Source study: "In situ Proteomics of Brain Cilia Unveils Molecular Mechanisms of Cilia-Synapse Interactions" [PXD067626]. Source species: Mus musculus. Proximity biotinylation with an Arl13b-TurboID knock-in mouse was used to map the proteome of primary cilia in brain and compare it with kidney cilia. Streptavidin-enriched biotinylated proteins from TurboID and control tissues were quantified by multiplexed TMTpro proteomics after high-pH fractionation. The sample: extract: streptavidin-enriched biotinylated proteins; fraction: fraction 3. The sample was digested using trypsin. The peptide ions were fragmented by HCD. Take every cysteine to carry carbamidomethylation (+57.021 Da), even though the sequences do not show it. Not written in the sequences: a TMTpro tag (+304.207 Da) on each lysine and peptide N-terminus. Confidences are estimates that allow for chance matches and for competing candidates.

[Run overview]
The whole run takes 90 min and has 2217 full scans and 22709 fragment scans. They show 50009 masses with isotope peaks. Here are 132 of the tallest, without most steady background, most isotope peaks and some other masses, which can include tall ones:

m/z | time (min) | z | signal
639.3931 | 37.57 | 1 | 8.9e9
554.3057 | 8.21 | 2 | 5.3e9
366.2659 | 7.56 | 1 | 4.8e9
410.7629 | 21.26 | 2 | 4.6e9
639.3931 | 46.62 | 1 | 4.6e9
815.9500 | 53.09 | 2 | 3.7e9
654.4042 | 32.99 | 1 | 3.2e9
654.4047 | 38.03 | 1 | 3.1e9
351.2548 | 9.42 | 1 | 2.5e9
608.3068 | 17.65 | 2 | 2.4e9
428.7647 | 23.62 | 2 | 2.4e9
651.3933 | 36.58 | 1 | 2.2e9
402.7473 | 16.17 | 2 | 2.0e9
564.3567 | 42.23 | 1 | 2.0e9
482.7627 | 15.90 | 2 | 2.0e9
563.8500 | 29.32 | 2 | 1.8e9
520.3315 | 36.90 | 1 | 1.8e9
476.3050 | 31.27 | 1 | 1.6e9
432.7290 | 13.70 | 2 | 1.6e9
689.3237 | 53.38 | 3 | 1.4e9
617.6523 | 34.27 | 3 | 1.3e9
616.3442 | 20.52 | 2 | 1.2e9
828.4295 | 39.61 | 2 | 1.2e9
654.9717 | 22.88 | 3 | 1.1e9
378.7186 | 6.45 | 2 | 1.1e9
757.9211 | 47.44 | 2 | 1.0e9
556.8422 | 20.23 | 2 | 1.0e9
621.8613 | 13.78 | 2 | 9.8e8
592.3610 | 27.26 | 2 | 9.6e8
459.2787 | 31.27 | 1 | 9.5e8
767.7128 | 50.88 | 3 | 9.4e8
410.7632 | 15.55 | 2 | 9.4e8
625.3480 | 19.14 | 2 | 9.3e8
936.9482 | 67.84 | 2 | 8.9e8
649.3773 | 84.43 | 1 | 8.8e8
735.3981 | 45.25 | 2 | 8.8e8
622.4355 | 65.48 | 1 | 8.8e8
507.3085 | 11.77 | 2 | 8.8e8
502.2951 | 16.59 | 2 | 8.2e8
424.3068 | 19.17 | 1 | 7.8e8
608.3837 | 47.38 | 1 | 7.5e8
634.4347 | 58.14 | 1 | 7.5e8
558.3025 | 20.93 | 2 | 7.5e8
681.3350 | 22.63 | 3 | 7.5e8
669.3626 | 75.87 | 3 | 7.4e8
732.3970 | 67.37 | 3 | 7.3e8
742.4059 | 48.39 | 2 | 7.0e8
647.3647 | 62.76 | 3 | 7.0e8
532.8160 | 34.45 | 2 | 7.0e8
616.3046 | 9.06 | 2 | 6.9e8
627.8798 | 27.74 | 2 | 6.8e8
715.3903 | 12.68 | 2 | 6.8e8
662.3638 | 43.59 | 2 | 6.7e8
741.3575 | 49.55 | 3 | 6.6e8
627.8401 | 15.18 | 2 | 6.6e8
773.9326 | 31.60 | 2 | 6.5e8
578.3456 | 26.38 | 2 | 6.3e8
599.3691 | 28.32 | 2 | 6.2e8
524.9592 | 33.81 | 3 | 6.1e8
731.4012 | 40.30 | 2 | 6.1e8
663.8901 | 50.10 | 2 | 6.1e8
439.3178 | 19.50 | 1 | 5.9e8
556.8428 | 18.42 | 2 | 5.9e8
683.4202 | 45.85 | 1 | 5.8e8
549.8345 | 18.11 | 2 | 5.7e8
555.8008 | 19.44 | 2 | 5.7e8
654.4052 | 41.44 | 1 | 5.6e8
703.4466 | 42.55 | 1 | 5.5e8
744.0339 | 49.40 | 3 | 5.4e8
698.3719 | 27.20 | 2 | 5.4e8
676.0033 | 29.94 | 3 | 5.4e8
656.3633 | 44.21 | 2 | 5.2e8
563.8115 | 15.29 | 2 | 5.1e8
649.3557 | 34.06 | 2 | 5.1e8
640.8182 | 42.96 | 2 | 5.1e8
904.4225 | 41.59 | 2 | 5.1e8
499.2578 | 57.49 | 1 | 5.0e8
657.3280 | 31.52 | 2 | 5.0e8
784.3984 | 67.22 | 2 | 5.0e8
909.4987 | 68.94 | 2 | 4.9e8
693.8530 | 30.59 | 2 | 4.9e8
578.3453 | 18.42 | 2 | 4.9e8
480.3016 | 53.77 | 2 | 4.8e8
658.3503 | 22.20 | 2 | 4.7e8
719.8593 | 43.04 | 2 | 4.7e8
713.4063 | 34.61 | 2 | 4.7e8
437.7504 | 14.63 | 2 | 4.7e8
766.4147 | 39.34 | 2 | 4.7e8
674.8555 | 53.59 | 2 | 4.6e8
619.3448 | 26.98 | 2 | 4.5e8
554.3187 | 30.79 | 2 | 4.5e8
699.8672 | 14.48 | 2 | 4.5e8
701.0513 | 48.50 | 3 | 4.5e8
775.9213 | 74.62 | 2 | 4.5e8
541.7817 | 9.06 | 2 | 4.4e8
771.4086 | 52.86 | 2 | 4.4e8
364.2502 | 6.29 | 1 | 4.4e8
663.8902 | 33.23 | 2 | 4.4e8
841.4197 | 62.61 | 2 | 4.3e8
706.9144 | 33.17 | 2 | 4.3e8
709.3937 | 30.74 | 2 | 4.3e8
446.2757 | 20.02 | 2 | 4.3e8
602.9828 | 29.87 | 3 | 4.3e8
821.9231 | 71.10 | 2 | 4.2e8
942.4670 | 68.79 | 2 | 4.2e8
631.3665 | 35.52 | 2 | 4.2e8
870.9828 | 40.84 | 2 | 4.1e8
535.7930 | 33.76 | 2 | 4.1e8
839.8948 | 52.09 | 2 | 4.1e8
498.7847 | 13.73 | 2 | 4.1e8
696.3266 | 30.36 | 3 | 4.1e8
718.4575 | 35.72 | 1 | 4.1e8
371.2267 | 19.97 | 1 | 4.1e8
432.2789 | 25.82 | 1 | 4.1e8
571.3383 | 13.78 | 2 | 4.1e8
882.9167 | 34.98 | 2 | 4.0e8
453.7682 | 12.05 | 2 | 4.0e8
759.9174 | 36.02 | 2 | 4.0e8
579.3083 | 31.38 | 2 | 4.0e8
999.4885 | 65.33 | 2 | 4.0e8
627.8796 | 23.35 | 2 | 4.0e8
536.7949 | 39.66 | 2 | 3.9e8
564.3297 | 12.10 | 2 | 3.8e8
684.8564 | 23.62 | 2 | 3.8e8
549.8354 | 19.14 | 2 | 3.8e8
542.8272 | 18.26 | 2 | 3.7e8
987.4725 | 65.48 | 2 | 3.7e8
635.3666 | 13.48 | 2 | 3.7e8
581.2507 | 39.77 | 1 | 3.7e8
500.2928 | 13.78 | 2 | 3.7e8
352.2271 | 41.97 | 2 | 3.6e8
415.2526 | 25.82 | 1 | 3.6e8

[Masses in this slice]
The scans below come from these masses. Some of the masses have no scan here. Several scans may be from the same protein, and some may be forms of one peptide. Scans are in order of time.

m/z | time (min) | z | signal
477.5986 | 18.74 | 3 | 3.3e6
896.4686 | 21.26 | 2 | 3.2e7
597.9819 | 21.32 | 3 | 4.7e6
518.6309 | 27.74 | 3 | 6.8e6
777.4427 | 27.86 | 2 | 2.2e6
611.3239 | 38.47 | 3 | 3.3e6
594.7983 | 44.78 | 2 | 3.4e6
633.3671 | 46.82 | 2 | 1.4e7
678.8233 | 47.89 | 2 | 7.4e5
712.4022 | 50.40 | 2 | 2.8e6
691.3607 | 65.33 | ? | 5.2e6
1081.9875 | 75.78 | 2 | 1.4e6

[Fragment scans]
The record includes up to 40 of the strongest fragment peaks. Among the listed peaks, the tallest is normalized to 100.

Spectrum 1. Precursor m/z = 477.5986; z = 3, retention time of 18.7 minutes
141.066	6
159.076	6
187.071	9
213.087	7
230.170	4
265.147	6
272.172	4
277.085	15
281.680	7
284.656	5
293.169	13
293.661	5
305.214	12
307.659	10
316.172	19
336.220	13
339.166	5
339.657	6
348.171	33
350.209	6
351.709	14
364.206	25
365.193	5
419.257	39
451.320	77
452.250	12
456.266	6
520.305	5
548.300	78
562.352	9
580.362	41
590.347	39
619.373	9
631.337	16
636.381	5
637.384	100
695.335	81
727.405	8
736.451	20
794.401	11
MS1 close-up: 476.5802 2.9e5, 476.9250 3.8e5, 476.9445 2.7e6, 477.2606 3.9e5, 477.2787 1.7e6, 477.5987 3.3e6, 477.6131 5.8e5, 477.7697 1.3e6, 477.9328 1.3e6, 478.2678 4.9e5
Likeliest peptide: NEM(ox)VGEK
Confidence in the match: confident
Source protein: Histidine--tRNA ligase, cytoplasmic (Hars1, Q61035)
Assignments:
141.066	6	?
159.076	6	internal GE-CO
187.071	9	internal GE
213.087	7	?
230.170	4	?
265.147	6	?
272.172	4	?
277.085	15	internal EM(ox)
281.680	7	y2-H2O++
284.656	5	?
293.169	13	?
293.661	5	?
305.214	12	intact tag
307.659	10	?
316.172	19	?
336.220	13	?
339.166	5	?
339.657	6	?
348.171	33	?
350.209	6	?
351.709	14	?
364.206	25	?
365.193	5	?
419.257	39	b1
451.320	77	y1
452.250	12	?
456.266	6	p-CH4SO+++
520.305	5	a2
548.300	78	b2
562.352	9	y2-H2O
580.362	41	y2
590.347	39	?
619.373	9	y3-H2O
631.337	16	b3-CH4SO
636.381	5	?
637.384	100	y3
695.335	81	b3
727.405	8	?
736.451	20	y4
794.401	11	b4

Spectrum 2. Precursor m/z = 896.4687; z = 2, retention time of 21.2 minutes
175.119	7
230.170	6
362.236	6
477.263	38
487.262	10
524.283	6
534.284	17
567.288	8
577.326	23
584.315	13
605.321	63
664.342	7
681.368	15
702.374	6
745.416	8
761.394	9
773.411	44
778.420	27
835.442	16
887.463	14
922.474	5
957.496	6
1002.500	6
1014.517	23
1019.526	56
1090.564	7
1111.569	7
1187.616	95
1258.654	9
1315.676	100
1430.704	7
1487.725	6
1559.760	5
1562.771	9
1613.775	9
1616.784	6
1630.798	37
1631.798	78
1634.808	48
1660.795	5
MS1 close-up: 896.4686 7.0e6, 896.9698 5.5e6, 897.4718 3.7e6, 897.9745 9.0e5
Likeliest peptide: GDGAPAPSGPPPPGTGR
Confidence in the match: confident
Source protein: Receptor expression-enhancing protein 1 (Reep1, Q8BGH4)
Assignments:
175.119	7	y1
230.170	6	?
362.236	6	b1
477.263	38	b2
487.262	10	y5
524.283	6	?
534.284	17	b3
567.288	8	y6-NH3
577.326	23	a4
584.315	13	y6
605.321	63	b4
664.342	7	y7-NH3
681.368	15	y7
702.374	6	b5
745.416	8	a6
761.394	9	y8-NH3
773.411	44	b6
778.420	27	y8
835.442	16	y9
887.463	14	p-H2O++
922.474	5	y10
957.496	6	b8
1002.500	6	y11-NH3
1014.517	23	b9
1019.526	56	y11
1090.564	7	y12
1111.569	7	b10
1187.616	95	y13
1258.654	9	y14
1315.676	100	y15
1430.704	7	y16
1487.725	6	?
1559.760	5	?
1562.771	9	?
1613.775	9	?
1616.784	6	?
1630.798	37	?
1631.798	78	?
1634.808	48	?
1660.795	5	?

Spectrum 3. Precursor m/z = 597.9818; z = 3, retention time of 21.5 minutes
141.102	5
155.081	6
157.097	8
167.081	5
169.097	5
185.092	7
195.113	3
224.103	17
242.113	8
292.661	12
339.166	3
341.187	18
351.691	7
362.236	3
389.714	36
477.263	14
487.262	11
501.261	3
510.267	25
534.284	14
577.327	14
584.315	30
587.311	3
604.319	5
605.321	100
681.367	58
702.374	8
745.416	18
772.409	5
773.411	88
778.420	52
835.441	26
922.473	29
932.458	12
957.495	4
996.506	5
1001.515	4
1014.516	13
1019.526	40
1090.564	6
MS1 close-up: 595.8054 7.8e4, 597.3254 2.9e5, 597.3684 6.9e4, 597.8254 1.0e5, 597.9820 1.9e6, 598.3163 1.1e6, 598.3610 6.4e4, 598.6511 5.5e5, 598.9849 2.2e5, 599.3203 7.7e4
Same neutral mass as scan 2, at another charge and at about the same time. Shared peaks include scan 2's y5, y6, y7, y8, y9, y10, y11 and y12.
Likeliest peptide: GDGAPAPSGPPPPGTGR
Confidence in the match: confident
Source protein: Receptor expression-enhancing protein 1 (Reep1, Q8BGH4)
Assignments:
141.102	5	internal AP-CO
155.081	6	internal GP
157.097	8	internal PS-CO
167.081	5	internal PS-H2O
169.097	5	internal AP
185.092	7	internal PS
195.113	3	internal PP
224.103	17	internal PSG-H2O
242.113	8	internal PSG
292.661	12	y6++
339.166	3	internal PSGP
341.187	18	y7++
351.691	7	?
362.236	3	b1
389.714	36	y8++
477.263	14	b2
487.262	11	y5
501.261	3	y11-H2O++
510.267	25	y11++
534.284	14	b3
577.327	14	a4
584.315	30	y6
587.311	3	b4-H2O
604.319	5	?
605.321	100	b4
681.367	58	y7
702.374	8	b5
745.416	18	a6
772.409	5	?
773.411	88	b6
778.420	52	y8
835.441	26	y9
922.473	29	y10
932.458	12	?
957.495	4	b8
996.506	5	b9-H2O
1001.515	4	y11-H2O
1014.516	13	b9
1019.526	40	y11
1090.564	6	y12

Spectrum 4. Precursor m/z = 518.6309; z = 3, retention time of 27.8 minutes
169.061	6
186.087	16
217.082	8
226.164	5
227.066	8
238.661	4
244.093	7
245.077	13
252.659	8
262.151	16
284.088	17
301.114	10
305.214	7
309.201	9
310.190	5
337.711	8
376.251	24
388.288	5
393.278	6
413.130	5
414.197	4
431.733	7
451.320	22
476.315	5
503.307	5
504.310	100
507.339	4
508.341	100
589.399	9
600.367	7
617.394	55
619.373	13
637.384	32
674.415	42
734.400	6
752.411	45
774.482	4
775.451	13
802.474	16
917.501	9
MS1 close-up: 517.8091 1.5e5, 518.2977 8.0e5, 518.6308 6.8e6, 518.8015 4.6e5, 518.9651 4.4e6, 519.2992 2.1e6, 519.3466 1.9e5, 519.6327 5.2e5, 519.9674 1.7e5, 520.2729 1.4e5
Likeliest peptide: AQLGQDEGK
Confidence in the match: confident
Source protein: Histidine--tRNA ligase, cytoplasmic (Hars1, Q61035)
Assignments:
169.061	6	?
186.087	16	internal GQ
217.082	8	internal DE-CO
226.164	5	y1++
227.066	8	internal DE-H2O
238.661	4	?
244.093	7	internal QD
245.077	13	internal DE
252.659	8	?
262.151	16	?
284.088	17	?
301.114	10	internal GQD
305.214	7	intact tag
309.201	9	?
310.190	5	y3-H2O++
337.711	8	?
376.251	24	b1
388.288	5	?
393.278	6	?
413.130	5	?
414.197	4	internal LGQD
431.733	7	y5-H2O++
451.320	22	y1
476.315	5	a2
503.307	5	?
504.310	100	b2
507.339	4	?
508.341	100	y2
589.399	9	a3
600.367	7	b3-NH3
617.394	55	b3
619.373	13	y3-H2O
637.384	32	y3
674.415	42	b4
734.400	6	y4-H2O
752.411	45	y4
774.482	4	a5
775.451	13	?
802.474	16	b5
917.501	9	b6

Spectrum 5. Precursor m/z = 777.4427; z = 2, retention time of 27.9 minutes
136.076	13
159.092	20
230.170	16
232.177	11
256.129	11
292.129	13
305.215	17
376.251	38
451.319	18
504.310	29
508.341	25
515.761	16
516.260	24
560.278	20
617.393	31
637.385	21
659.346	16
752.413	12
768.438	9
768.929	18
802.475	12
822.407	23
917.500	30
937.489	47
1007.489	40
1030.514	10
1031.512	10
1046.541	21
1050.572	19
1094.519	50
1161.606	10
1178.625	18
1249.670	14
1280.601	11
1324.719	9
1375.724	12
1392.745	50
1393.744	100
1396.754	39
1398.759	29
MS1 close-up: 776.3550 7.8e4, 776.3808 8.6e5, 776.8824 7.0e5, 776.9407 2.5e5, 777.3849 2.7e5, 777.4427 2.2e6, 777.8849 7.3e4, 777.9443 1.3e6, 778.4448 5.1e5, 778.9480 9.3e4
The same neutral mass as scan 4, at another charge and at about the same time. Recurring here: that scan's b2, b3, b5, b6, y1, y2, y3 and y4.
Likeliest peptide: AQLGQDEGK
Confidence in the match: confident
Source protein: Histidine--tRNA ligase, cytoplasmic (Hars1, Q61035)
Assignments:
136.076	13	?
159.092	20	?
230.170	16	?
232.177	11	?
256.129	11	?
292.129	13	?
305.215	17	intact tag
376.251	38	b1
451.319	18	y1
504.310	29	b2
508.341	25	y2
515.761	16	?
516.260	24	?
560.278	20	?
617.393	31	b3
637.385	21	y3
659.346	16	?
752.413	12	y4
768.438	9	p-H2O++
768.929	18	p-NH3++
802.475	12	b5
822.407	23	?
917.500	30	b6
937.489	47	y6
1007.489	40	?
1030.514	10	?
1031.512	10	?
1046.541	21	b7
1050.572	19	y7
1094.519	50	?
1161.606	10	y8-NH3
1178.625	18	y8
1249.670	14	?
1280.601	11	?
1324.719	9	?
1375.724	12	?
1392.745	50	?
1393.744	100	?
1396.754	39	?
1398.759	29	?

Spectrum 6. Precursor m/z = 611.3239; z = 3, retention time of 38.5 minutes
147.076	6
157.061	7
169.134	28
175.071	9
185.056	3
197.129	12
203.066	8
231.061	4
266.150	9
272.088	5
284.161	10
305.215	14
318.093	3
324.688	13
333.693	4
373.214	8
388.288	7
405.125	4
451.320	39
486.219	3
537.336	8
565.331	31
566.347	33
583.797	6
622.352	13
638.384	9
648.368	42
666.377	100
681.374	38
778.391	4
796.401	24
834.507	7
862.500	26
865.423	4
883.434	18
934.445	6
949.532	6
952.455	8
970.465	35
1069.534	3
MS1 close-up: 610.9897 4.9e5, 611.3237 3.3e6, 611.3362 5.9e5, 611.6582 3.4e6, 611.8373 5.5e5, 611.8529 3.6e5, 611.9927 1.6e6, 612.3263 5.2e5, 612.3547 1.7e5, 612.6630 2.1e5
Likeliest peptide: PYTPVSSDDDK
Confidence in the match: confident
Source protein: NADH-cytochrome b5 reductase 3 (Cyb5r3, Q9DCN2)
Assignments:
147.076	6	internal SS-CO
157.061	7	internal SS-H2O
169.134	28	internal PV-CO
175.071	9	internal SS
185.056	3	internal SD-H2O
197.129	12	internal PV
203.066	8	internal SD
231.061	4	internal DD
266.150	9	internal PVS-H2O
272.088	5	?
284.161	10	internal PVS
305.215	14	intact tag
318.093	3	internal SDD
324.688	13	?
333.693	4	?
373.214	8	?
388.288	7	?
405.125	4	internal SSDD
451.320	39	y1
486.219	3	internal PVSSD
537.336	8	a2
565.331	31	b2
566.347	33	y2
583.797	6	y8++
622.352	13	?
638.384	9	a3
648.368	42	b3-H2O
666.377	100	b3
681.374	38	y3
778.391	4	y4-H2O
796.401	24	y4
834.507	7	a5
862.500	26	b5
865.423	4	y5-H2O
883.434	18	y5
934.445	6	?
949.532	6	b6
952.455	8	y6-H2O
970.465	35	y6
1069.534	3	y7

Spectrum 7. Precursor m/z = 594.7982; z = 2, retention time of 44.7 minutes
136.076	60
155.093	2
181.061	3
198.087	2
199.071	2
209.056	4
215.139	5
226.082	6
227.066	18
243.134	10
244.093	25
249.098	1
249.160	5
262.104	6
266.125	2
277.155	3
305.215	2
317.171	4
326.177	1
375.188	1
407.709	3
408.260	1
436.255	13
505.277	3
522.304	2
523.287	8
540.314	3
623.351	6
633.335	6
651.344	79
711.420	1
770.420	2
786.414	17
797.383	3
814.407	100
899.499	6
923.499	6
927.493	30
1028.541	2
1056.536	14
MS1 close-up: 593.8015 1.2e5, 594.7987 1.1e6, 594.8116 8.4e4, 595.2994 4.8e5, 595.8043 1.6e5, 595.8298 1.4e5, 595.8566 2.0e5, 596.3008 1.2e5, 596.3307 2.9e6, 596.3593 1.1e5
Likeliest peptide: MSQYLEN
Confidence in the match: confident
Source protein: NADH-cytochrome b5 reductase 3 (Cyb5r3, Q9DCN2)
Assignments:
136.076	60	immonium Y
155.093	2	?
181.061	3	?
198.087	2	?
199.071	2	?
209.056	4	?
215.139	5	internal LE-CO
226.082	6	?
227.066	18	?
243.134	10	internal LE
244.093	25	y2-H2O
249.098	1	?
249.160	5	internal YL-CO
262.104	6	y2
266.125	2	?
277.155	3	internal YL
305.215	2	intact tag
317.171	4	?
326.177	1	?
375.188	1	y3
407.709	3	?
408.260	1	a1
436.255	13	b1
505.277	3	b2-H2O
522.304	2	?
523.287	8	b2
540.314	3	?
623.351	6	a3
633.335	6	b3-H2O
651.344	79	b3
711.420	1	?
770.420	2	?
786.414	17	a4
797.383	3	b4-NH3
814.407	100	b4
899.499	6	a5
923.499	6	?
927.493	30	b5
1028.541	2	a6
1056.536	14	b6

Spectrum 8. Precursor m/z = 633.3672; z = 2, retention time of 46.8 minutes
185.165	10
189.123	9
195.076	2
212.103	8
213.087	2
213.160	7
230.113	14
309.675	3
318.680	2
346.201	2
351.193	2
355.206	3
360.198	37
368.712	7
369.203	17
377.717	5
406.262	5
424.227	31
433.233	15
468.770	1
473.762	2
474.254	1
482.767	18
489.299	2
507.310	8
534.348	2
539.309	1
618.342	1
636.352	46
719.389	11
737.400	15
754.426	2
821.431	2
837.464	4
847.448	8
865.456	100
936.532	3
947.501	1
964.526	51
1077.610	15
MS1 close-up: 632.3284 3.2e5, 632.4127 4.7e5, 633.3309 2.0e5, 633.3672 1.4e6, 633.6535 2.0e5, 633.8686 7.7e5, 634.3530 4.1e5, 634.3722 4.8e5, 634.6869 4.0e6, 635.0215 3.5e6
Likeliest peptide: TTETQVLVA
Confidence in the match: confident
Source protein: Histidine--tRNA ligase, cytoplasmic (Hars1, Q61035)
Assignments:
185.165	10	internal VL-CO
189.123	9	y2
195.076	2	?
212.103	8	internal TQ-H2O
213.087	2	?
213.160	7	internal VL
230.113	14	internal TQ
309.675	3	?
318.680	2	?
346.201	2	?
351.193	2	?
355.206	3	?
360.198	37	?
368.712	7	?
369.203	17	?
377.717	5	?
406.262	5	b1
424.227	31	?
433.233	15	?
468.770	1	?
473.762	2	?
474.254	1	?
482.767	18	?
489.299	2	b2-H2O
507.310	8	b2
534.348	2	?
539.309	1	?
618.342	1	b3-H2O
636.352	46	b3
719.389	11	b4-H2O
737.400	15	b4
754.426	2	?
821.431	2	?
837.464	4	a5
847.448	8	b5-H2O
865.456	100	b5
936.532	3	a6
947.501	1	b6-NH3
964.526	51	b6
1077.610	15	b7

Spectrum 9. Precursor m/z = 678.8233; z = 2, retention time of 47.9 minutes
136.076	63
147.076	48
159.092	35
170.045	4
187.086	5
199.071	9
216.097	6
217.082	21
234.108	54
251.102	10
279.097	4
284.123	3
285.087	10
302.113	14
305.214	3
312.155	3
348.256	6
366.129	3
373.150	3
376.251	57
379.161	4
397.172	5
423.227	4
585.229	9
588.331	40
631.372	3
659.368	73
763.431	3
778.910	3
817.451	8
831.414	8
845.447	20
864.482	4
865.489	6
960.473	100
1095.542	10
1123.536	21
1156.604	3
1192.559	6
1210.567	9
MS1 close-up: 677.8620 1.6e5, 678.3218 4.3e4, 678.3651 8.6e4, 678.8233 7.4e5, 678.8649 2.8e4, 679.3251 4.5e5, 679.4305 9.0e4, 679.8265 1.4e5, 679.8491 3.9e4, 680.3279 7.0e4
Likeliest peptide: APDAWDYSQ
Confidence in the match: confident
Source protein: NADH-cytochrome b5 reductase 3 (Cyb5r3, Q9DCN2)
Assignments:
136.076	63	immonium Y
147.076	48	y1
159.092	35	immonium W
170.045	4	?
187.086	5	?
199.071	9	?
216.097	6	y2-H2O
217.082	21	y2-NH3
234.108	54	y2
251.102	10	internal YS
279.097	4	internal DY
284.123	3	internal PDA
285.087	10	?
302.113	14	internal WD
305.214	3	intact tag
312.155	3	?
348.256	6	a1
366.129	3	internal DYS
373.150	3	internal DAW
376.251	57	b1
379.161	4	y3-H2O
397.172	5	y3
423.227	4	?
585.229	9	internal PDAWD
588.331	40	b3
631.372	3	a4
659.368	73	b4
763.431	3	?
778.910	3	?
817.451	8	a5
831.414	8	?
845.447	20	b5
864.482	4	?
865.489	6	?
960.473	100	b6
1095.542	10	a7
1123.536	21	b7
1156.604	3	?
1192.559	6	b8-H2O
1210.567	9	b8

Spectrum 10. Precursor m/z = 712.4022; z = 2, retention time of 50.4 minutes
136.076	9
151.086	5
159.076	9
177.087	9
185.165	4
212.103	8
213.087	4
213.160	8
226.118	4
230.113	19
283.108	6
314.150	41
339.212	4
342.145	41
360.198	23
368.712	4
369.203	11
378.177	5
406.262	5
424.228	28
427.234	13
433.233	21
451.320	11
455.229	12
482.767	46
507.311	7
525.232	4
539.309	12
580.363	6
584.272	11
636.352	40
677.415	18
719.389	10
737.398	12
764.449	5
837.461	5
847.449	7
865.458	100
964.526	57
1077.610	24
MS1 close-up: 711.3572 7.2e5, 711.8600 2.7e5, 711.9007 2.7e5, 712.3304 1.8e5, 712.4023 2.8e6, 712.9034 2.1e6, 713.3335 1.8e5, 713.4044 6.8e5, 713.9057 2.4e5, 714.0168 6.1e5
Compared with scan 8, this peptide measures about 158.07 Da heavier. Recurring here: that scan's b1, b2, b3, b4, b5, b6 and b7.
Likeliest peptide: TTETQVLVASA
Confidence in the match: confident
Source protein: Histidine--tRNA ligase, cytoplasmic (Hars1, Q61035)
Assignments:
136.076	9	?
151.086	5	?
159.076	9	y2-H2O
177.087	9	y2
185.165	4	internal VL-CO
212.103	8	?
213.087	4	?
213.160	8	internal VL
226.118	4	?
230.113	19	y3-H2O
283.108	6	?
314.150	41	?
339.212	4	?
342.145	41	?
360.198	23	?
368.712	4	?
369.203	11	?
378.177	5	?
406.262	5	b1
424.228	28	?
427.234	13	?
433.233	21	?
451.320	11	?
455.229	12	?
482.767	46	?
507.311	7	b2
525.232	4	?
539.309	12	?
580.363	6	?
584.272	11	?
636.352	40	b3
677.415	18	?
719.389	10	b4-H2O
737.398	12	b4
764.449	5	?
837.461	5	a5
847.449	7	b5-H2O
865.458	100	b5
964.526	57	b6
1077.610	24	b7

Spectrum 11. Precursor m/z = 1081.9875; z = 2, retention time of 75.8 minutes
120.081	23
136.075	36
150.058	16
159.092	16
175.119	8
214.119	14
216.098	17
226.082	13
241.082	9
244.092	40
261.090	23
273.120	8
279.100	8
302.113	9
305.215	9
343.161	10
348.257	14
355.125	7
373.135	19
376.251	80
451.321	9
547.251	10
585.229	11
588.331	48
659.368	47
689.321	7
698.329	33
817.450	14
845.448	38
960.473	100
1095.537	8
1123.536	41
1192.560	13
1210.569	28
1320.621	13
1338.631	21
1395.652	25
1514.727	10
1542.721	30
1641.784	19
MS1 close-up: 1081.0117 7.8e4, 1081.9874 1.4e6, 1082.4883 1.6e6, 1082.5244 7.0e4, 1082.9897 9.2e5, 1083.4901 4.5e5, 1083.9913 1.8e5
Relative to scan 9, the neutral mass is about 806.33 Da heavier. Recurring here: scan 9's b1, b3, b4, b5, b6, b7 and b8.
Likeliest peptide: APDAWDYSQGFVNEEM
Confidence in the match: confident
Source protein: NADH-cytochrome b5 reductase 3 (Cyb5r3, Q9DCN2)
Assignments:
120.081	23	immonium F
136.075	36	immonium Y
150.058	16	y1
159.092	16	immonium W
175.119	8	?
214.119	14	internal VN
216.098	17	internal SQ
226.082	13	internal NE-H2O
241.082	9	?
244.092	40	internal NE
261.090	23	y2-H2O
273.120	8	internal SQG
279.100	8	y2
302.113	9	internal WD
305.215	9	intact tag
343.161	10	internal VNE
348.257	14	a1
355.125	7	internal NEE-H2O
373.135	19	internal NEE
376.251	80	b1
451.321	9	?
547.251	10	?
585.229	11	internal PDAWD
588.331	48	b3
659.368	47	b4
689.321	7	?
698.329	33	?
817.450	14	a5
845.448	38	b5
960.473	100	b6
1095.537	8	a7
1123.536	41	b7
1192.560	13	b8-H2O
1210.569	28	b8
1320.621	13	b9-H2O
1338.631	21	b9
1395.652	25	b10
1514.727	10	a11
1542.721	30	b11
1641.784	19	b12

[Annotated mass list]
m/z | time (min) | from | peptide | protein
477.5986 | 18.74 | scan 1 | NEM(ox)VGEK | Hars1
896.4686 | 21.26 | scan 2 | GDGAPAPSGPPPPGTGR | Reep1
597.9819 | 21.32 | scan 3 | GDGAPAPSGPPPPGTGR | Reep1
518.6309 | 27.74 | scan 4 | AQLGQDEGK | Hars1
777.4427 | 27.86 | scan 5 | AQLGQDEGK | Hars1
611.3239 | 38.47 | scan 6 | PYTPVSSDDDK | Cyb5r3
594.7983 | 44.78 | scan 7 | MSQYLEN | Cyb5r3
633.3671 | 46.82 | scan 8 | TTETQVLVA | Hars1
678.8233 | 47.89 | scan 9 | APDAWDYSQ | Cyb5r3
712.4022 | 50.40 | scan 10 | TTETQVLVASA | Hars1
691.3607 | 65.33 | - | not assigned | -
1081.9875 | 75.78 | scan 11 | APDAWDYSQGFVNEEM | Cyb5r3

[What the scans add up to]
- Scans 1, 4, 5, 8 and 10: 4 peptides of Histidine--tRNA ligase, cytoplasmic (Hars1, Q61035). These scans cover residues 43-51, 251-257 and 406-416 of its 509 residues.
- Scans 6, 7, 9 and 11: 4 peptides of NADH-cytochrome b5 reductase 3 (Cyb5r3, Q9DCN2). These scans cover residues 93-103, 127-133 and 242-257 of its 301 residues.